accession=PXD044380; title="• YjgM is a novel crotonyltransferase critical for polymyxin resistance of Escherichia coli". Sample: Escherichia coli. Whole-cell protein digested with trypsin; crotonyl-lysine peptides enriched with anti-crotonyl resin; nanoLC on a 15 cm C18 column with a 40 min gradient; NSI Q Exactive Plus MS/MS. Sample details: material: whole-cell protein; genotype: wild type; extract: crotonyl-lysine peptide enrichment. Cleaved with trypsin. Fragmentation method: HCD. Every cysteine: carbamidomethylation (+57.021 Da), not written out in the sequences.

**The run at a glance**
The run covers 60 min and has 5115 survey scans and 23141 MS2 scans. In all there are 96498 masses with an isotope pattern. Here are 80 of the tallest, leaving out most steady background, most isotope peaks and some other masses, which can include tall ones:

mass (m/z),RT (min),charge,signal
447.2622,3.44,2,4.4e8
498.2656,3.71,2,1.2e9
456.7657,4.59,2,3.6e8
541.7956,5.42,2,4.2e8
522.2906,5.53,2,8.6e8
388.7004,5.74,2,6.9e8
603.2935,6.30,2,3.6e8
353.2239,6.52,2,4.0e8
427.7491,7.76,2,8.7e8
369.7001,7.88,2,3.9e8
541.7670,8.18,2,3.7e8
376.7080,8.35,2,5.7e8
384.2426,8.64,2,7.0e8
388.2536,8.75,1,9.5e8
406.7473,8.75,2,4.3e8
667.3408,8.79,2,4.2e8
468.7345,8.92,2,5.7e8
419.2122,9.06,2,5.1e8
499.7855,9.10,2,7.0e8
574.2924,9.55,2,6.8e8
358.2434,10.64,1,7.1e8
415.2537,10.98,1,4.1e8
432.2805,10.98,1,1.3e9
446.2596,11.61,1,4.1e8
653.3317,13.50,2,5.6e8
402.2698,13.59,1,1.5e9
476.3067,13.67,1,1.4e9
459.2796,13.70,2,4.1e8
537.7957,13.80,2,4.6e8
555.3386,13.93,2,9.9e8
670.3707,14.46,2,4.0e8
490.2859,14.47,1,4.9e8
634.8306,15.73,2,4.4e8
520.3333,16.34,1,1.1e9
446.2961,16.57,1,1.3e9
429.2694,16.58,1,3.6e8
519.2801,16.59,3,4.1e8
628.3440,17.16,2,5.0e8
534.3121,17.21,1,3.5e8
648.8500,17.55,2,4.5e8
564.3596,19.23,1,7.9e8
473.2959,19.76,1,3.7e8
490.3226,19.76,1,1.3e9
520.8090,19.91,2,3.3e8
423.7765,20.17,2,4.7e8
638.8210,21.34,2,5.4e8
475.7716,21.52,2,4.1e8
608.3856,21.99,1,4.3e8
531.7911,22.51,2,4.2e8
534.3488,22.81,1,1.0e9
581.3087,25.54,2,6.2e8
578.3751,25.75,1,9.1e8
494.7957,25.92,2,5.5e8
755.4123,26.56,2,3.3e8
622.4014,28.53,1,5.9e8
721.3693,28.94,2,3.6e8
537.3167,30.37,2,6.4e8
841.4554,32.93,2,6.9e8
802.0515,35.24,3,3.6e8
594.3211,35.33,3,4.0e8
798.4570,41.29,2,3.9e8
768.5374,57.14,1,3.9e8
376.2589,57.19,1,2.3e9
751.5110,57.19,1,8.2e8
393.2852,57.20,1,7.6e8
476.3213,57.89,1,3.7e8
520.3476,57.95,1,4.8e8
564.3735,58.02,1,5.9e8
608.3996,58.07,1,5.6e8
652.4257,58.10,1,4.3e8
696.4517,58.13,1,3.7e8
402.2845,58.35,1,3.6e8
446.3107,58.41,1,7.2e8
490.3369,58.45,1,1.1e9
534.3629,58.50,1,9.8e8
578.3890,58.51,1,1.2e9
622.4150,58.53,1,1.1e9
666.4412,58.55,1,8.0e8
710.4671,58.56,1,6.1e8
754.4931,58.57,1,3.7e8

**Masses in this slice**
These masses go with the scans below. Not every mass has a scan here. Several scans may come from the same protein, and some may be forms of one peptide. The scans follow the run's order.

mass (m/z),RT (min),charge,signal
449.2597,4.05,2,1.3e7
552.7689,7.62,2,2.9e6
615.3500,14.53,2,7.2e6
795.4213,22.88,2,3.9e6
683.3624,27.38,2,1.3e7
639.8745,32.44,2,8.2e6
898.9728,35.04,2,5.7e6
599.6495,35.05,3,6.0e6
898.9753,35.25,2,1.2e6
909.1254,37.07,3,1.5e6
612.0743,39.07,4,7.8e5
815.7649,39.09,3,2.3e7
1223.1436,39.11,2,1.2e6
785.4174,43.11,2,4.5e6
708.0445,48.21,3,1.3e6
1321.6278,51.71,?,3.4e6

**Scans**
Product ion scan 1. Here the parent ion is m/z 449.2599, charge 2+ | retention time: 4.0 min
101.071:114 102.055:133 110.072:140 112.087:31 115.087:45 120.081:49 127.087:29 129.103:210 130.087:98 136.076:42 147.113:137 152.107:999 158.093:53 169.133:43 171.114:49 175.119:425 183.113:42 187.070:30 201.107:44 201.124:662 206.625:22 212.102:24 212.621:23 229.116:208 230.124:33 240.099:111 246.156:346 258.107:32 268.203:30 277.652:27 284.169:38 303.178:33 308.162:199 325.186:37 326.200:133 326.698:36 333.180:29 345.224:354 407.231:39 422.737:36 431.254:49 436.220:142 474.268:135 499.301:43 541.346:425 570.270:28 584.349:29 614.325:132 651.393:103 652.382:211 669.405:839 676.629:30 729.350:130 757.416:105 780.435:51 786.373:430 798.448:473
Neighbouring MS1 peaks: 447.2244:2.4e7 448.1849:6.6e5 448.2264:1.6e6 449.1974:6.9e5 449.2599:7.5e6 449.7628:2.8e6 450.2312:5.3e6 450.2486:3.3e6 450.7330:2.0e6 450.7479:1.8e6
Sequences that fit: {"VEQK[Crotonyl]VAR": "99%"}
Source protein: Lactaldehyde dehydrogenase (aldA, P25553)
Annotated peaks: 175.12 -> y1, 246.16 -> y2, 345.22 -> y3, 541.35 -> y4, 669.41 -> y5, 798.45 -> y6, 229.12 -> b2, 158.09 -> y1-17, 652.38 -> y5-17, 780.44 -> y6-18, 201.12 -> a2, 171.11 -> internal VA, 240.10 -> internal EQ-18, 258.11 -> internal EQ, 325.19 -> internal QK[Crotonyl], 101.07 -> imm(Q), 102.06 -> imm(E), 112.09 -> imm(R-17)

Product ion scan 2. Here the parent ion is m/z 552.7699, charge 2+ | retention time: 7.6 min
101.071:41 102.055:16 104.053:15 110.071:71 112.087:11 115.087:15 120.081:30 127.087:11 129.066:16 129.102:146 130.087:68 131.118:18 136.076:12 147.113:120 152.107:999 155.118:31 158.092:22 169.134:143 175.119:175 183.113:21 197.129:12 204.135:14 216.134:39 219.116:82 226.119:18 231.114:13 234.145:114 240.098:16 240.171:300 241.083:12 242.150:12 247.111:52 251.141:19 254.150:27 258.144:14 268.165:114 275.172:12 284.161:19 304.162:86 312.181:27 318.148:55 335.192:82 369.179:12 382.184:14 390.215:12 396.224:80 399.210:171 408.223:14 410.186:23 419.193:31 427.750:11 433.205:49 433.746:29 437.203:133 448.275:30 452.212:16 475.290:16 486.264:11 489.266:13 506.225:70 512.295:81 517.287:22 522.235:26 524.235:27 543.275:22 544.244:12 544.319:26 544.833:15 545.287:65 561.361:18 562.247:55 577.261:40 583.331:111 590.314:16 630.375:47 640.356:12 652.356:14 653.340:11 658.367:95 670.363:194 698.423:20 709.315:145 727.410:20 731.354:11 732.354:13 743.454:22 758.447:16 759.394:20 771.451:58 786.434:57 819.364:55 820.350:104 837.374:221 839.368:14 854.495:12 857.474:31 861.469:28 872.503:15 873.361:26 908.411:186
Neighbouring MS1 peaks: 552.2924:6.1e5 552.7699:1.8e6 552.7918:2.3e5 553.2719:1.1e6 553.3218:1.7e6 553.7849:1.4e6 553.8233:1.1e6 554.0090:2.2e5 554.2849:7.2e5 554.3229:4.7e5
Sequences that fit: {"K[Crotonyl]ACSVAASDK": "45%", "none of these": "55%"}
Source protein: Uncharacterized protein (ECs_2992, A0A0H3JGW6), if the peptide is right
Annotated peaks: 147.11 -> y1, 590.31 -> y6, 837.37 -> y8, 419.19 -> y8^2, 908.41 -> y9, 268.17 -> b2, 129.10 -> y1-18, 130.09 -> y1-17, 819.36 -> y8-18, 820.35 -> y8-17, 251.14 -> b2-17, 410.19 -> b3-18, 169.13 -> a1, 240.17 -> a2, 242.15 -> internal VAA, 258.14 -> internal SVA
Looks chimeric with: M[Oxidation]VAPVDGTIGK/2 at m/z 552.29, with 204.14 -> y2, 247.11 -> b2, 318.15 -> b3, 475.29 -> y5, 786.43 -> y8, 857.47 -> y9

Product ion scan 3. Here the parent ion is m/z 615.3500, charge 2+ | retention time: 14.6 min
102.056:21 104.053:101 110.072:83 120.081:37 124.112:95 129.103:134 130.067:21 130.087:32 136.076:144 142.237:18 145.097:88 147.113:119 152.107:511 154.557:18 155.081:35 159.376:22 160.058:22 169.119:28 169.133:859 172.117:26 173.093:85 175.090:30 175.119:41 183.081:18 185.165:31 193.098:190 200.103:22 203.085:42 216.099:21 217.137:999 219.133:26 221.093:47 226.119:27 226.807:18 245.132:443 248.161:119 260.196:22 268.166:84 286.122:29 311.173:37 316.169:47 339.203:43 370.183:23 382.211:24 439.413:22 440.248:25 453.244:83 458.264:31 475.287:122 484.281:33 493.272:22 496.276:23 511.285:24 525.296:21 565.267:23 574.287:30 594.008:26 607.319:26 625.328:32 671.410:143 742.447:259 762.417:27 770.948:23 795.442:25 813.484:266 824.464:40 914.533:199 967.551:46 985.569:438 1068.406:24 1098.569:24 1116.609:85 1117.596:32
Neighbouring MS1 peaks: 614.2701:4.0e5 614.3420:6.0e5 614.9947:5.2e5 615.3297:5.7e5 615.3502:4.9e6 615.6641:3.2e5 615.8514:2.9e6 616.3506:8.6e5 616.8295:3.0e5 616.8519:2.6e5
Sequences that fit: {"IMATAAK[Crotonyl]NITK": "99%"}
Source protein: Lactaldehyde dehydrogenase (aldA, P25553)
Annotated peaks: 147.11 -> y1, 248.16 -> y2, 475.29 -> y4, 671.41 -> y5, 742.45 -> y6, 813.48 -> y7, 914.53 -> y8, 985.57 -> y9, 1116.61 -> y10, 245.13 -> b2, 316.17 -> b3, 129.10 -> y1-18, 130.09 -> y1-17, 458.26 -> y4-17, 967.55 -> y9-18, 484.28 -> y9-18^2, 217.14 -> a2, 145.10 -> internal AT-28, 155.08 -> internal AT-18, 173.09 -> internal AT, 175.09 -> internal MA-28, 203.09 -> internal MA, 268.17 -> internal AK[Crotonyl], 311.17 -> internal K[Crotonyl]N, 339.20 -> internal AAK[Crotonyl], 382.21 -> internal AK[Crotonyl]N, 440.25 -> internal TAAK[Crotonyl], 453.24 -> internal AAK[Crotonyl]N, 104.05 -> imm(M)

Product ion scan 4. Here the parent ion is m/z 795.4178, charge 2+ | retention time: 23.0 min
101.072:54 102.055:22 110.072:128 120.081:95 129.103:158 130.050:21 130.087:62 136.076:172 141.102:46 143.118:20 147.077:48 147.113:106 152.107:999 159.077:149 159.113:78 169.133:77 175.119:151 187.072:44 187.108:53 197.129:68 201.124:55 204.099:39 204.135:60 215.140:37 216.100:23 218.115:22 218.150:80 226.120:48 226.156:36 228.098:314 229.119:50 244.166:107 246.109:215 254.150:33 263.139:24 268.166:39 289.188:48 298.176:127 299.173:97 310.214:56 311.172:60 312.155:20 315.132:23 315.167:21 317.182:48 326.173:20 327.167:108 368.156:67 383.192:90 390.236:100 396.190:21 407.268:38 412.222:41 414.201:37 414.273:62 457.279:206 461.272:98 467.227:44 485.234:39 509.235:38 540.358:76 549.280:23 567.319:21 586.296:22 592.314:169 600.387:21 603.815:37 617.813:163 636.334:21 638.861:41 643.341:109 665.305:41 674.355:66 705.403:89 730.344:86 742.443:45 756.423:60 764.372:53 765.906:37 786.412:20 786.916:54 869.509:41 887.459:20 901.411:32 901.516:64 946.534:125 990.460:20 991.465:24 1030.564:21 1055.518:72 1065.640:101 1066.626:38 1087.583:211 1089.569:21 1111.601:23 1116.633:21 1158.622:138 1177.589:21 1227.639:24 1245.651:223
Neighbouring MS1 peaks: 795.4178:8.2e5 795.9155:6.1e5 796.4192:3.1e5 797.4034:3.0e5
Sequences that fit: {"TGSVSAGEK[Crotonyl]IMATAAK": "90%"}
Source protein: Lactaldehyde dehydrogenase (aldA, P25553)
Annotated peaks: 147.11 -> y1, 218.15 -> y2, 289.19 -> y3, 390.24 -> y4, 461.27 -> y5, 592.31 -> y6, 705.40 -> y7, 901.52 -> y8, 1030.56 -> y9, 1087.58 -> y10, 1158.62 -> y11, 1245.65 -> y12, 159.08 -> b2, 246.11 -> b3, 129.10 -> y1-18, 130.09 -> y1-17, 201.12 -> y2-17, 1227.64 -> y12-18, 228.10 -> b3-18, 327.17 -> b4-18, 414.20 -> b5-18, 485.23 -> b6-18, 218.12 -> a3, 786.41 -> prec-18^2, 216.10 -> internal SAG, 315.17 -> internal VSAG, 383.19 -> internal GEK[Crotonyl], 102.06 -> imm(E)

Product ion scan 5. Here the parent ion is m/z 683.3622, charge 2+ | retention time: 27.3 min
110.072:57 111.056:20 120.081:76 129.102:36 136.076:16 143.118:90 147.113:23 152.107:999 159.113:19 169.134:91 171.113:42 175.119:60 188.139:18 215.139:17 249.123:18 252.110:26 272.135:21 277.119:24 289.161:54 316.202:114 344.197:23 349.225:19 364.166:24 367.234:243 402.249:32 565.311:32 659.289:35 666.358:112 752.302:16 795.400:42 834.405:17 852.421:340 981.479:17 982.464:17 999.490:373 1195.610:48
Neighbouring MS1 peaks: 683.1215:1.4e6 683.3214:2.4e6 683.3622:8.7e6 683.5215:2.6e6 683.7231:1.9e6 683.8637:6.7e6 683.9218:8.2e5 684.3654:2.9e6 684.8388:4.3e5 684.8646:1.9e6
Sequences that fit: {"GLK[Crotonyl]FGETYINR": "99%"}
Source protein: Lactaldehyde dehydrogenase (aldA, P25553)
Annotated peaks: 175.12 -> y1, 289.16 -> y2, 402.25 -> y3, 565.31 -> y4, 666.36 -> y5, 795.40 -> y6, 852.42 -> y7, 999.49 -> y8, 1195.61 -> y9, 171.11 -> b2, 367.23 -> b3, 272.14 -> y2-17, 834.41 -> y7-18, 981.48 -> y8-18, 982.46 -> y8-17, 349.23 -> b3-18, 143.12 -> a2, 316.20 -> internal K[Crotonyl]F-28, 344.20 -> internal K[Crotonyl]F, 120.08 -> imm(F), 136.08 -> imm(Y)

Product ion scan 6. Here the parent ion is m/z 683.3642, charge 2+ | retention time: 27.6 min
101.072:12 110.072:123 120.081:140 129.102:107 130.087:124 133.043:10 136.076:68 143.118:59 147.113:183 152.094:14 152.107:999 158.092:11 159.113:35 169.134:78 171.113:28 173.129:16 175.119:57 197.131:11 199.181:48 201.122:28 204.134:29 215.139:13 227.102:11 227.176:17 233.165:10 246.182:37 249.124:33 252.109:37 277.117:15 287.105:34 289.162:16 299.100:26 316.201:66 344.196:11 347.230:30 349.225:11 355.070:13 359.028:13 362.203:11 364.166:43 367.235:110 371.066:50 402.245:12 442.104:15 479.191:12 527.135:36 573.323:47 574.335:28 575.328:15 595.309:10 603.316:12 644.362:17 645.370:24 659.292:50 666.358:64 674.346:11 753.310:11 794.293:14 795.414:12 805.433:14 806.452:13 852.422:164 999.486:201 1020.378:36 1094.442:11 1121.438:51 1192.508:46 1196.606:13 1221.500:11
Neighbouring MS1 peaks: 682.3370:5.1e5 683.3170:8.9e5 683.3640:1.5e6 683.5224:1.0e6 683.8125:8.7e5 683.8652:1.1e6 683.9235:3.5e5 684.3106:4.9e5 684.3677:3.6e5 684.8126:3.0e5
The same precursor as scan 5 and at about the same time. Shared peaks include scan 5's b2, b3, y1, y2, y3, y5, y7 and y8.
Sequences that fit: {"GLK[Crotonyl]FGETYINR": "99%"}
Source protein: Lactaldehyde dehydrogenase (aldA, P25553)
Annotated peaks: 175.12 -> y1, 289.16 -> y2, 402.25 -> y3, 666.36 -> y5, 852.42 -> y7, 999.49 -> y8, 171.11 -> b2, 367.24 -> b3, 158.09 -> y1-17, 349.23 -> b3-18, 143.12 -> a2, 120.08 -> imm(F), 136.08 -> imm(Y)

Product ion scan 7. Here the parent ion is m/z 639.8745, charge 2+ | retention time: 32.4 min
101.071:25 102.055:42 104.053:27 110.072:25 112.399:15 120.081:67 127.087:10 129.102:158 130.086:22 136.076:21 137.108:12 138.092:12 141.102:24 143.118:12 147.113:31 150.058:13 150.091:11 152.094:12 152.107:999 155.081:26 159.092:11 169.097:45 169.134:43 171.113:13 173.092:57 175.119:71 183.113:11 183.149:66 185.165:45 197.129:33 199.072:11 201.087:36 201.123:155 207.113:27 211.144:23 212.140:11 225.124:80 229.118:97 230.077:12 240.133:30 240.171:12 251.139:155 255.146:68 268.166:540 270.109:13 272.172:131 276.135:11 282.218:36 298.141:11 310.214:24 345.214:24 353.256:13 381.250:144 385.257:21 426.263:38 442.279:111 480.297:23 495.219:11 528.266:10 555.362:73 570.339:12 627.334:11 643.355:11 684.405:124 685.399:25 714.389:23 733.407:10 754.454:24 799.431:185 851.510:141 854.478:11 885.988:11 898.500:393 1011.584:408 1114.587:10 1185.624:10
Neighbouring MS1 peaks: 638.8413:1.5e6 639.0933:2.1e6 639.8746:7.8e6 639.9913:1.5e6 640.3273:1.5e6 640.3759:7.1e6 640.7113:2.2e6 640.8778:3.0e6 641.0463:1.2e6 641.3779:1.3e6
Sequences that fit: {"AK[Crotonyl]IVDEIGLPR": "90%"}
Source protein: Lactaldehyde dehydrogenase (aldA, P25553)
Annotated peaks: 175.12 -> y1, 272.17 -> y2, 385.26 -> y3, 442.28 -> y4, 555.36 -> y5, 684.41 -> y6, 799.43 -> y7, 898.50 -> y8, 1011.58 -> y9, 268.17 -> b2, 381.25 -> b3, 255.15 -> y2-17, 251.14 -> b2-17, 240.17 -> a2, 353.26 -> a3, 143.12 -> internal IG-28, 171.11 -> internal IG, 183.15 -> internal LP-28, 211.14 -> internal LP, 282.22 -> internal K[Crotonyl]I-28, 310.21 -> internal K[Crotonyl]I, 102.06 -> imm(E)

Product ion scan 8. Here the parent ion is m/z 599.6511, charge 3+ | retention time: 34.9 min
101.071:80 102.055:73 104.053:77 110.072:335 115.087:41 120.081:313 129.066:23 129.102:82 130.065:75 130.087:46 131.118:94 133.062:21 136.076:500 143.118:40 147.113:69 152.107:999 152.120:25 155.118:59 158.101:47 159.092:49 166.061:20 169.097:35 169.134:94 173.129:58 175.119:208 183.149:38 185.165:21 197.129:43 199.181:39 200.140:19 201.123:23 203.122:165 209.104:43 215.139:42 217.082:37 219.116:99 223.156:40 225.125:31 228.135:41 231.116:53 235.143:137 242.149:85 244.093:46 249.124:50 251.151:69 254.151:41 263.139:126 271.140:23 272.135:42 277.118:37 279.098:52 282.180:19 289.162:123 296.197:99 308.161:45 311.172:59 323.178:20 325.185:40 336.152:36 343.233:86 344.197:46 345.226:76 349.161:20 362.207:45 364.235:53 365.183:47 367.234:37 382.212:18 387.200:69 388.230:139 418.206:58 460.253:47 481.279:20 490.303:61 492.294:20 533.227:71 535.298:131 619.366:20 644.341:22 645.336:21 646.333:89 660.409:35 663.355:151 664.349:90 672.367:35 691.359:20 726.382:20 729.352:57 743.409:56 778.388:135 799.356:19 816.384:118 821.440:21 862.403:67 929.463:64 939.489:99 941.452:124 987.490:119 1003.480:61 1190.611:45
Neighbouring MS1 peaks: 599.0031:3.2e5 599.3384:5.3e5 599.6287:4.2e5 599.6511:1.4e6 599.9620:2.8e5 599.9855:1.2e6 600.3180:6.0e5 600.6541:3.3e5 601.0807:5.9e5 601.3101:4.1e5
Sequences that fit: {"VYVQK[Crotonyl]GIYDQFVNR": "99%"}
Source protein: Lactaldehyde dehydrogenase (aldA, P25553)
Annotated peaks: 175.12 -> y1, 289.16 -> y2, 388.23 -> y3, 535.30 -> y4, 663.36 -> y5, 778.39 -> y6, 941.45 -> y7, 263.14 -> b2, 362.21 -> b3, 743.41 -> b6, 272.14 -> y2-17, 646.33 -> y5-17, 645.34 -> y10-18^2, 344.20 -> b3-18, 726.38 -> b6-17, 235.14 -> a2, 367.23 -> internal K[Crotonyl]GI, 481.28 -> internal VQK[Crotonyl]G, 101.07 -> imm(Q), 120.08 -> imm(F), 136.08 -> imm(Y)

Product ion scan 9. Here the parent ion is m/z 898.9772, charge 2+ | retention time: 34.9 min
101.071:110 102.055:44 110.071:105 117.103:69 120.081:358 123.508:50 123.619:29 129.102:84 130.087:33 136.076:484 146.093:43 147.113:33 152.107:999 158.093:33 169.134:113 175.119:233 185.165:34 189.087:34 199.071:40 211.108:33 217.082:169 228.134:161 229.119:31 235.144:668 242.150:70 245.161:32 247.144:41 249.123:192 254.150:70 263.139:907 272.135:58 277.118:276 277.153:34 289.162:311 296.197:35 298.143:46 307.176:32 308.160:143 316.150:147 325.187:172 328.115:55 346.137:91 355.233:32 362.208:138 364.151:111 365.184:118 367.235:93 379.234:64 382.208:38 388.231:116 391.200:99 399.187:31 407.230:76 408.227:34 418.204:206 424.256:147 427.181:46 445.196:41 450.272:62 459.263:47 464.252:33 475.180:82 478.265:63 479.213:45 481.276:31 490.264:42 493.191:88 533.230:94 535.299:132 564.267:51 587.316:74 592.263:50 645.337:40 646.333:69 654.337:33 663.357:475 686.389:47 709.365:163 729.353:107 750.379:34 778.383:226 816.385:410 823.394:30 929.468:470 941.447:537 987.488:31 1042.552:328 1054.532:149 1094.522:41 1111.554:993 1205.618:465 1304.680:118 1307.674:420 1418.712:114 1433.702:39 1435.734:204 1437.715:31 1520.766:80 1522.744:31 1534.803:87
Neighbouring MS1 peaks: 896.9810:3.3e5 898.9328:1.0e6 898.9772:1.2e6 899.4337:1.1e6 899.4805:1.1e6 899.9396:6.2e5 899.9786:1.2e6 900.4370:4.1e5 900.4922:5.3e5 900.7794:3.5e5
The same neutral mass as scan 8, in a different charge state and at about the same time. Shared peaks include that scan's b3, y1, y2, y3, y4, y5, y6 and y7.
Sequences that fit: {"VYVQK[Crotonyl]GIYDQFVNR": "90%"}
Source protein: Lactaldehyde dehydrogenase (aldA, P25553)
Annotated peaks: 175.12 -> y1, 289.16 -> y2, 388.23 -> y3, 535.30 -> y4, 663.36 -> y5, 778.38 -> y6, 941.45 -> y7, 1054.53 -> y8, 1111.55 -> y9, 1307.67 -> y10, 654.34 -> y10^2, 1435.73 -> y11, 1534.80 -> y12, 263.14 -> b2, 362.21 -> b3, 490.26 -> b4, 686.39 -> b5, 158.09 -> y1-17, 272.14 -> y2-17, 646.33 -> y5-17, 1094.52 -> y9-17, 645.34 -> y10-18^2, 1418.71 -> y11-17, 709.37 -> y11-18^2, 235.14 -> a2, 228.13 -> internal VQ, 247.14 -> internal FV, 254.15 -> internal K[Crotonyl]G, 277.15 -> internal IY, 325.19 -> internal QK[Crotonyl], 367.24 -> internal K[Crotonyl]GI, 382.21 -> internal QK[Crotonyl]G, 391.20 -> internal YVQ, 424.26 -> internal VQK[Crotonyl], 481.28 -> internal VQK[Crotonyl]G, 587.32 -> internal YVQK[Crotonyl], 101.07 -> imm(Q), 120.08 -> imm(F), 136.08 -> imm(Y)

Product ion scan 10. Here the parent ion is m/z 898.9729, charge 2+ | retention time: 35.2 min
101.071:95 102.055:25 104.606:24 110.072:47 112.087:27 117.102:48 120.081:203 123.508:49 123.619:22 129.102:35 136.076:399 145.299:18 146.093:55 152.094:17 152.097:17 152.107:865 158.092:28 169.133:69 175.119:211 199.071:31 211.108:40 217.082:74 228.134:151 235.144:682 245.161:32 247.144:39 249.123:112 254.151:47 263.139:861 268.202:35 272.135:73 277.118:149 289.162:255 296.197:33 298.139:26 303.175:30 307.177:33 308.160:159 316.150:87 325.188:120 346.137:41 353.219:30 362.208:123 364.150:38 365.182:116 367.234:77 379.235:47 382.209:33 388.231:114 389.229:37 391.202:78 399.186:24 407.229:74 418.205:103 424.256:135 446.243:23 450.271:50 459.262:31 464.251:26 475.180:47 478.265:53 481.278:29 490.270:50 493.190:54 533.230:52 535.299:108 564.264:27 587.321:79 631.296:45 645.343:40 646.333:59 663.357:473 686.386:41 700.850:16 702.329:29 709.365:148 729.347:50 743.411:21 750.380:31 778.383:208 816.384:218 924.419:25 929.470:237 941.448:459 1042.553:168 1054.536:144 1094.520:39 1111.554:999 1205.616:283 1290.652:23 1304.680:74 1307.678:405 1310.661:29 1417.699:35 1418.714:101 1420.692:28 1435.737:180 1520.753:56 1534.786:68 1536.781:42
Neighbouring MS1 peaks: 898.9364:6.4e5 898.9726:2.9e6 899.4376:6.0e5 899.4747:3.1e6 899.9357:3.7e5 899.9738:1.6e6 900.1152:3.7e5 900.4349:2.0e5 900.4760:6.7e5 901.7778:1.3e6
Same neutral mass as scan 8, in a different charge state and at about the same time. Shared peaks include scan 8's b6, y1, y2, y3, y4, y5, y6 and y7.
Sequences that fit: {"VYVQK[Crotonyl]GIYDQFVNR": "99%"}
Source protein: Lactaldehyde dehydrogenase (aldA, P25553)
Annotated peaks: 175.12 -> y1, 289.16 -> y2, 388.23 -> y3, 535.30 -> y4, 663.36 -> y5, 778.38 -> y6, 941.45 -> y7, 1054.54 -> y8, 1111.55 -> y9, 1307.68 -> y10, 1435.74 -> y11, 263.14 -> b2, 362.21 -> b3, 490.27 -> b4, 686.39 -> b5, 743.41 -> b6, 158.09 -> y1-17, 272.14 -> y2-17, 646.33 -> y5-17, 924.42 -> y7-17, 1094.52 -> y9-17, 1290.65 -> y10-17, 645.34 -> y10-18^2, 1418.71 -> y11-17, 709.37 -> y11-18^2, 235.14 -> a2, 228.13 -> internal VQ, 247.14 -> internal FV, 254.15 -> internal K[Crotonyl]G, 325.19 -> internal QK[Crotonyl], 367.23 -> internal K[Crotonyl]GI, 382.21 -> internal QK[Crotonyl]G, 424.26 -> internal VQK[Crotonyl], 481.28 -> internal VQK[Crotonyl]G, 587.32 -> internal YVQK[Crotonyl], 101.07 -> imm(Q), 112.09 -> imm(R-17), 120.08 -> imm(F), 136.08 -> imm(Y)

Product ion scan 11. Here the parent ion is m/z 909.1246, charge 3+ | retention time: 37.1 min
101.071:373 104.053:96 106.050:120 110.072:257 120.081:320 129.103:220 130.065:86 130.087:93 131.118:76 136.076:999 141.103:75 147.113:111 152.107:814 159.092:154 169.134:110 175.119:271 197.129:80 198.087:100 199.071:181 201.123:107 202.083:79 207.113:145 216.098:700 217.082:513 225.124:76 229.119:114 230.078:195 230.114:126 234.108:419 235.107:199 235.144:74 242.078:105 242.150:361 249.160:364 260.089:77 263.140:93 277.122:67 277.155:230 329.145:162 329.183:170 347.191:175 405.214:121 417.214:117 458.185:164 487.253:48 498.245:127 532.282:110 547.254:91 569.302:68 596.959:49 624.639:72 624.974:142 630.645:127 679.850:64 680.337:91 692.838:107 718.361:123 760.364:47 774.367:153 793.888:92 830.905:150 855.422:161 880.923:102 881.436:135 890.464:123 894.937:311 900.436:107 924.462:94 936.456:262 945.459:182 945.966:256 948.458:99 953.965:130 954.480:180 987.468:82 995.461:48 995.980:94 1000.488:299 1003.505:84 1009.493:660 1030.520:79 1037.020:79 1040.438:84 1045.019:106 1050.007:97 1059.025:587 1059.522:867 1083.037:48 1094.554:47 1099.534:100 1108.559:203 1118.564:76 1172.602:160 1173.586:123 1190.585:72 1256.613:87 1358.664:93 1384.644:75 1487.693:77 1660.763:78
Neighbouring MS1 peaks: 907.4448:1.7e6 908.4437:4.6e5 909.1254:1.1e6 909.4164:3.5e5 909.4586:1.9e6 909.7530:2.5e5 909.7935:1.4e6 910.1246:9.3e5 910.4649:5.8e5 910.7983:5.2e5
Sequences that fit: {"SGIGGADGK[Crotonyl]HGLHEYLQTQVVYLQS": "99%"}
Source protein: Lactaldehyde dehydrogenase (aldA, P25553)
Annotated peaks: 106.05 -> y1, 234.11 -> y2, 347.19 -> y3, 948.46 -> b10, 1118.56 -> b12, 1384.64 -> b14, 692.84 -> b14^2, 774.37 -> b15^2, 830.91 -> b16^2, 894.94 -> b17^2, 945.46 -> b18^2, 1009.49 -> b19^2, 1059.03 -> b20^2, 1108.56 -> b21^2, 216.10 -> y2-18, 217.08 -> y2-17, 329.18 -> y3-18, 987.47 -> b11-18, 936.46 -> b18-18^2, 1000.49 -> b19-18^2, 1050.01 -> b20-18^2, 405.21 -> internal YLQ, 101.07 -> imm(Q), 110.07 -> imm(H), 136.08 -> imm(Y), 945.97 -> b18^2+i, 1059.52 -> b20^2+i

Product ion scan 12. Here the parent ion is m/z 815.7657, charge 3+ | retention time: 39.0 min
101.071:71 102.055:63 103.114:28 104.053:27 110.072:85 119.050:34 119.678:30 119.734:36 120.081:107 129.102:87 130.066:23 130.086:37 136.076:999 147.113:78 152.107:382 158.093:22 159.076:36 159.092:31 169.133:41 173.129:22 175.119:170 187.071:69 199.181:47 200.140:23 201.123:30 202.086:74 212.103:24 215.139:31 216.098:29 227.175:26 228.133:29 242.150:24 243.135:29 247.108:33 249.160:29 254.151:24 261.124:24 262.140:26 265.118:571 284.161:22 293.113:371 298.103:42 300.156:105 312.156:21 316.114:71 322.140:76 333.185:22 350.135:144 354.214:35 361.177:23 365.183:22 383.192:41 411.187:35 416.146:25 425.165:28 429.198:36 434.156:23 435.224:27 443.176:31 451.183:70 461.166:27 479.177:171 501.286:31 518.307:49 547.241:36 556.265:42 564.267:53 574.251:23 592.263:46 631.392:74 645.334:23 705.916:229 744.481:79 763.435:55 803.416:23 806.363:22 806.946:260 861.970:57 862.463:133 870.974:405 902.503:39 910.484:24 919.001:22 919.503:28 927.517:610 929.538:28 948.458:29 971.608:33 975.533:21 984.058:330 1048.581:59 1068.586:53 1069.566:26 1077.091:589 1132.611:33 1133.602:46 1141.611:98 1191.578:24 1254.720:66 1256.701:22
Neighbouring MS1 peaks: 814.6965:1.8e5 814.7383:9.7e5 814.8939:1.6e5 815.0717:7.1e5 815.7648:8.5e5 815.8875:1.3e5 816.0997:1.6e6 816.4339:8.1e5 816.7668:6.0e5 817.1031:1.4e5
Sequences that fit: {"YEGEIIQSDRPGENILLFK[Crotonyl]R": "99%"}
Source protein: Lactaldehyde dehydrogenase (aldA, P25553)
Annotated peaks: 175.12 -> y1, 518.31 -> y3, 631.39 -> y4, 744.48 -> y5, 971.61 -> y7, 1254.72 -> y10, 705.92 -> y11^2, 763.44 -> y12^2, 806.95 -> y13^2, 870.97 -> y14^2, 927.52 -> y15^2, 984.06 -> y16^2, 1048.58 -> y17^2, 1077.09 -> y18^2, 1141.61 -> y19^2, 293.11 -> b2, 350.14 -> b3, 479.18 -> b4, 592.26 -> b5, 158.09 -> y1-17, 354.21 -> y2-17, 501.29 -> y3-17, 861.97 -> y14-18^2, 862.46 -> y14-17^2, 919.00 -> y15-17^2, 1068.59 -> y18-17^2, 1132.61 -> y19-18^2, 461.17 -> b4-18, 574.25 -> b5-18, 265.12 -> a2, 322.14 -> a3, 451.18 -> a4, 564.27 -> a5, 159.08 -> internal EG-28, 187.07 -> internal EG, 199.18 -> internal II-28, 200.14 -> internal NI-28, 215.14 -> internal EI-28, 216.10 -> internal QS, 227.18 -> internal II, 228.13 -> internal NI, 242.15 -> internal IQ, 243.14 -> internal EI, 298.10 -> internal EGE-18, 300.16 -> internal GEI, 316.11 -> internal EGE, 429.20 -> internal EGEI, 101.07 -> imm(Q), 102.06 -> imm(E), 120.08 -> imm(F), 136.08 -> imm(Y), 919.50 -> y15-17^2+i

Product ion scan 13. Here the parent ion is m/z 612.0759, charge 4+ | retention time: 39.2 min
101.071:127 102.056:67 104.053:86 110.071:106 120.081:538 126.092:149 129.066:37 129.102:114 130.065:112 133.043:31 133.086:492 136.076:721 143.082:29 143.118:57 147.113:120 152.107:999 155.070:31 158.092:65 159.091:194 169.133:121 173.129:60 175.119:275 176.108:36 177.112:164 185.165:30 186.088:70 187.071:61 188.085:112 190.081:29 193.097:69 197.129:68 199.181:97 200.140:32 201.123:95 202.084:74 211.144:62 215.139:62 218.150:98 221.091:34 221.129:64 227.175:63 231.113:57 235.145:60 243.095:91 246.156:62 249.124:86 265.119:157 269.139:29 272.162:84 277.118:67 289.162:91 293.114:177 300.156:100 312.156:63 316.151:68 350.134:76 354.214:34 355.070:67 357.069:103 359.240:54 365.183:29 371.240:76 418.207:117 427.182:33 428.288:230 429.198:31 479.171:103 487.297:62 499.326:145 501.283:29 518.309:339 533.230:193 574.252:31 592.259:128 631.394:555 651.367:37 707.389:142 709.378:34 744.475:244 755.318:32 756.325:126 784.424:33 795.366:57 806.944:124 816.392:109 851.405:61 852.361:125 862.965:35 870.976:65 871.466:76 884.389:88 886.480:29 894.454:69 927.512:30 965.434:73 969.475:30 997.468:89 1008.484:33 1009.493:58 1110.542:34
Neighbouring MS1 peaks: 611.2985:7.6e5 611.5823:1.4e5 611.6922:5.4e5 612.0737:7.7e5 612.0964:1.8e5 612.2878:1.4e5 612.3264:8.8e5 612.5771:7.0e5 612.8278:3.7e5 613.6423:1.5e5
The same neutral mass as scan 12, at another charge and at about the same time. Shared peaks include that scan's b5, y1, y3, y4, y5, y13^2, y14^2 and y15^2.
Sequences that fit: {"YEGEIIQSDRPGENILLFK[Crotonyl]R": "99%"}
Source protein: Lactaldehyde dehydrogenase (aldA, P25553)
Annotated peaks: 175.12 -> y1, 371.24 -> y2, 518.31 -> y3, 631.39 -> y4, 744.48 -> y5, 806.94 -> y13^2, 870.98 -> y14^2, 927.51 -> y15^2, 293.11 -> b2, 350.13 -> b3, 479.17 -> b4, 592.26 -> b5, 851.41 -> b15^2, 158.09 -> y1-17, 354.21 -> y2-17, 501.28 -> y3-17, 574.25 -> b5-18, 265.12 -> a2, 300.16 -> internal GEI, 429.20 -> internal EGEI, 101.07 -> imm(Q), 102.06 -> imm(E), 120.08 -> imm(F), 136.08 -> imm(Y)

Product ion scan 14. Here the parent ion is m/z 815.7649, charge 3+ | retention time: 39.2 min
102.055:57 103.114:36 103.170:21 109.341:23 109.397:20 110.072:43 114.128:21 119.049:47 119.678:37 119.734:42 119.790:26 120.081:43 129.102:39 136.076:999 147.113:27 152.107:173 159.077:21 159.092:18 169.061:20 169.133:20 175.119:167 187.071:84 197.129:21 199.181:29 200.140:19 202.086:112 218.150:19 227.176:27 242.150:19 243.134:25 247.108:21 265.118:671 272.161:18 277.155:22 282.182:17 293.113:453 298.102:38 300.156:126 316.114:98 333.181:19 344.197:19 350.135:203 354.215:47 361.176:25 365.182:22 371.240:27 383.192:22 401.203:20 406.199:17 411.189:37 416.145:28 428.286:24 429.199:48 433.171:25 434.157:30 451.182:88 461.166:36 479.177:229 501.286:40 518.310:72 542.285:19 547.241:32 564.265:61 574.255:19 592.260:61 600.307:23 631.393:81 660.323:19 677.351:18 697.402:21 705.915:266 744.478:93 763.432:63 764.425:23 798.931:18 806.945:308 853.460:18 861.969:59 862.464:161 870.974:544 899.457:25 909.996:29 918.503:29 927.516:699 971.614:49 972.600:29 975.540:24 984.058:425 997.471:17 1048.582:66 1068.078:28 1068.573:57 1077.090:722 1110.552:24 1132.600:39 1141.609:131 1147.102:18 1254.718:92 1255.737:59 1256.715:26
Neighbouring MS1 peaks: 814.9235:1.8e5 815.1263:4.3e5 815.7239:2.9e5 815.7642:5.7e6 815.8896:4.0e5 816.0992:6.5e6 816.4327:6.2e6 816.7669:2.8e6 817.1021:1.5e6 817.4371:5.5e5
Same neutral mass as scan 13, at another charge and at about the same time. Shared peaks include scan 13's y1, y2, y3, y4, y5, y13^2, y14^2 and y15^2.
Sequences that fit: {"YEGEIIQSDRPGENILLFK[Crotonyl]R": "99%"}
Source protein: Lactaldehyde dehydrogenase (aldA, P25553)
Annotated peaks: 175.12 -> y1, 371.24 -> y2, 518.31 -> y3, 631.39 -> y4, 744.48 -> y5, 1254.72 -> y10, 705.92 -> y11^2, 763.43 -> y12^2, 806.95 -> y13^2, 870.97 -> y14^2, 927.52 -> y15^2, 984.06 -> y16^2, 1048.58 -> y17^2, 1077.09 -> y18^2, 1141.61 -> y19^2, 293.11 -> b2, 350.14 -> b3, 479.18 -> b4, 592.26 -> b5, 354.22 -> y2-17, 501.29 -> y3-17, 697.40 -> y11-17^2, 861.97 -> y14-18^2, 862.46 -> y14-17^2, 918.50 -> y15-18^2, 975.54 -> y16-17^2, 1068.08 -> y18-18^2, 1068.57 -> y18-17^2, 1132.60 -> y19-18^2, 461.17 -> b4-18, 574.26 -> b5-18, 265.12 -> a2, 451.18 -> a4, 564.27 -> a5, 159.08 -> internal EG-28, 169.06 -> internal EG-18, 187.07 -> internal EG, 199.18 -> internal II-28, 227.18 -> internal II, 242.15 -> internal IQ, 243.13 -> internal EI, 298.10 -> internal EGE-18, 300.16 -> internal GEI, 316.11 -> internal EGE, 344.20 -> internal FK[Crotonyl], 429.20 -> internal EGEI, 102.06 -> imm(E), 120.08 -> imm(F), 136.08 -> imm(Y)

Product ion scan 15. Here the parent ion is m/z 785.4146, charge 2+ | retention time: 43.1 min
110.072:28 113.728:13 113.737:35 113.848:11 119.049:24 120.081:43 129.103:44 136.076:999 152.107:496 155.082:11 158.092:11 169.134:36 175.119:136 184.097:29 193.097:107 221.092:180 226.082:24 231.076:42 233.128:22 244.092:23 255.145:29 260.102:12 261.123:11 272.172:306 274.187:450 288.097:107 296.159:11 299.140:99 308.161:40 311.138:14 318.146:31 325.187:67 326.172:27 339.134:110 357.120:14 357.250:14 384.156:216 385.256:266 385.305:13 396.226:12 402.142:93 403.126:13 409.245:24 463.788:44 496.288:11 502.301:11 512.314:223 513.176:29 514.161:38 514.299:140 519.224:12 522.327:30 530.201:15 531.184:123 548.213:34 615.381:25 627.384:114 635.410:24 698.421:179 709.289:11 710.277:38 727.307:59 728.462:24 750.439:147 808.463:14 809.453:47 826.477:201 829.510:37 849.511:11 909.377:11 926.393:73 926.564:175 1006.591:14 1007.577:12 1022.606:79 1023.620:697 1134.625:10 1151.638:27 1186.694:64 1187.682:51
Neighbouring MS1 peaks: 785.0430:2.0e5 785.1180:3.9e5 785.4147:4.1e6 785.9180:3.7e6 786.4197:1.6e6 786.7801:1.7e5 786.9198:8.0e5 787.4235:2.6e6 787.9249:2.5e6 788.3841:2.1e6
Sequences that fit: {"GYYYPPTLLLDVR": "90%"}
Source protein: Lactaldehyde dehydrogenase (aldA, P25553)
Annotated peaks: 175.12 -> y1, 274.19 -> y2, 502.30 -> y4, 615.38 -> y5, 728.46 -> y6, 829.51 -> y7, 926.56 -> y8, 463.79 -> y8^2, 1023.62 -> y9, 512.31 -> y9^2, 1186.69 -> y10, 221.09 -> b2, 384.16 -> b3, 158.09 -> y1-17, 1006.59 -> y9-17, 193.10 -> a2, 233.13 -> internal YP-28, 261.12 -> internal YP, 296.16 -> internal PPT, 409.25 -> internal PPTL, 522.33 -> internal PPTLL, 635.41 -> internal PPTLLL, 136.08 -> imm(Y)

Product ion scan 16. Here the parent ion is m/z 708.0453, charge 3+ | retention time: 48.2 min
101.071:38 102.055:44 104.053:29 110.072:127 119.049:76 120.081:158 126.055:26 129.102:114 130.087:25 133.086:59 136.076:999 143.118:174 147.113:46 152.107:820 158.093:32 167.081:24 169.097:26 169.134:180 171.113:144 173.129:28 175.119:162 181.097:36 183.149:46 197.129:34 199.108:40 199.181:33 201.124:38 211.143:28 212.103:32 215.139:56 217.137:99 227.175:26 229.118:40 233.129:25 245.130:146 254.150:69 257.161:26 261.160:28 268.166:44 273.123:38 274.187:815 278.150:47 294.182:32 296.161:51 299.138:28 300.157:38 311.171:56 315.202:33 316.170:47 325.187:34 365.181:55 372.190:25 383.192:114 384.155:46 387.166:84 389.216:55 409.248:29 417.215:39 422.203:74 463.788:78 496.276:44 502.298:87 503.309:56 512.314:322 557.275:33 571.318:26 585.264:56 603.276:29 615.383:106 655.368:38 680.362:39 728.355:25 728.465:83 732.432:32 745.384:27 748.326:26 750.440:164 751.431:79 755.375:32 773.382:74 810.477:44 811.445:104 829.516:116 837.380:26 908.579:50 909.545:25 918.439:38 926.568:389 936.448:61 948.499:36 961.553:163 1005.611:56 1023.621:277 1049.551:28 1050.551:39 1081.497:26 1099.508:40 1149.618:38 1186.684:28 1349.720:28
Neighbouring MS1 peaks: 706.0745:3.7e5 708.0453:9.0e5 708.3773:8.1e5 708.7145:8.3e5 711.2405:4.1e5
Relative to scan 15, this peptide measures about 552.30 Da heavier. Shared peaks include that scan's y5, y6, y7, y8, y8^2, y9, y9^2 and y10. Shifted by that mass: that scan's b2 to 773.38 (b7 here), b3 to 936.45 (b8 here).
Sequences that fit: {"AVEGK[Crotonyl]GYYYPPTLLLDVR": "99%"}
Source protein: Lactaldehyde dehydrogenase (aldA, P25553)
Annotated peaks: 175.12 -> y1, 274.19 -> y2, 389.22 -> y3, 502.30 -> y4, 615.38 -> y5, 728.47 -> y6, 829.52 -> y7, 926.57 -> y8, 463.79 -> y8^2, 1023.62 -> y9, 512.31 -> y9^2, 1186.68 -> y10, 171.11 -> b2, 300.16 -> b3, 773.38 -> b7, 936.45 -> b8, 1099.51 -> b9, 158.09 -> y1-17, 257.16 -> y2-17, 372.19 -> y3-17, 909.55 -> y8-17, 1005.61 -> y9-18, 503.31 -> y9-18^2, 755.38 -> b7-18, 918.44 -> b8-18, 1081.50 -> b9-18, 143.12 -> a2, 745.38 -> a7, 181.10 -> internal PT-18, 197.13 -> internal TL-18, 199.11 -> internal PT, 199.18 -> internal LL-28, 201.12 -> internal VE-28, 215.14 -> internal TL, 227.18 -> internal LL, 229.12 -> internal VE, 254.15 -> internal GK[Crotonyl], 278.15 -> internal PPT-18, 296.16 -> internal PPT, 311.17 -> internal GK[Crotonyl]G, 365.18 -> internal EGK[Crotonyl]-18, 383.19 -> internal EGK[Crotonyl], 384.16 -> internal GYY, 409.25 -> internal PPTL, 417.22 -> internal K[Crotonyl]GY, 102.06 -> imm(E), 136.08 -> imm(Y)

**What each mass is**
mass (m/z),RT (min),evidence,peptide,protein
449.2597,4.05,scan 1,VEQK[Crotonyl]VAR,aldA
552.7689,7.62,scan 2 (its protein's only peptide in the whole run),K[Crotonyl]ACSVAASDK (only a guess),"Uncharacterized protein (A0A0H3JGW6), if the peptide is right (rests on one peptide)"
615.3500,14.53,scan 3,IMATAAK[Crotonyl]NITK,aldA
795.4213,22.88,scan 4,TGSVSAGEK[Crotonyl]IMATAAK,aldA
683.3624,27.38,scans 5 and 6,GLK[Crotonyl]FGETYINR,aldA
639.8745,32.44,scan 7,AK[Crotonyl]IVDEIGLPR,aldA
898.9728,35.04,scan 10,VYVQK[Crotonyl]GIYDQFVNR,aldA
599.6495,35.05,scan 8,VYVQK[Crotonyl]GIYDQFVNR,aldA
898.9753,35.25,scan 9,VYVQK[Crotonyl]GIYDQFVNR,aldA
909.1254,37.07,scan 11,SGIGGADGK[Crotonyl]HGLHEYLQTQVVYLQS,aldA
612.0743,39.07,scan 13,YEGEIIQSDRPGENILLFK[Crotonyl]R,aldA
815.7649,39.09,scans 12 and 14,YEGEIIQSDRPGENILLFK[Crotonyl]R,aldA
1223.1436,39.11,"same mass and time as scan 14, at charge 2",YEGEIIQSDRPGENILLFK[Crotonyl]R,aldA
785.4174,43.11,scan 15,GYYYPPTLLLDVR,aldA
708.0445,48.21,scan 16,AVEGK[Crotonyl]GYYYPPTLLLDVR,aldA
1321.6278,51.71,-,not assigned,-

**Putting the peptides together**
- Scans 1, 3, 4, 5, 6, 7, 8, 9, 10, 11, 12, 13, 14, 15 and 16: 10 peptides of Lactaldehyde dehydrogenase (aldA, P25553). These scans cover residues 122-141, 189-199, 228-247, 291-304, 337-343, 357-374, 429-439 and 455-479 of its 479 residues.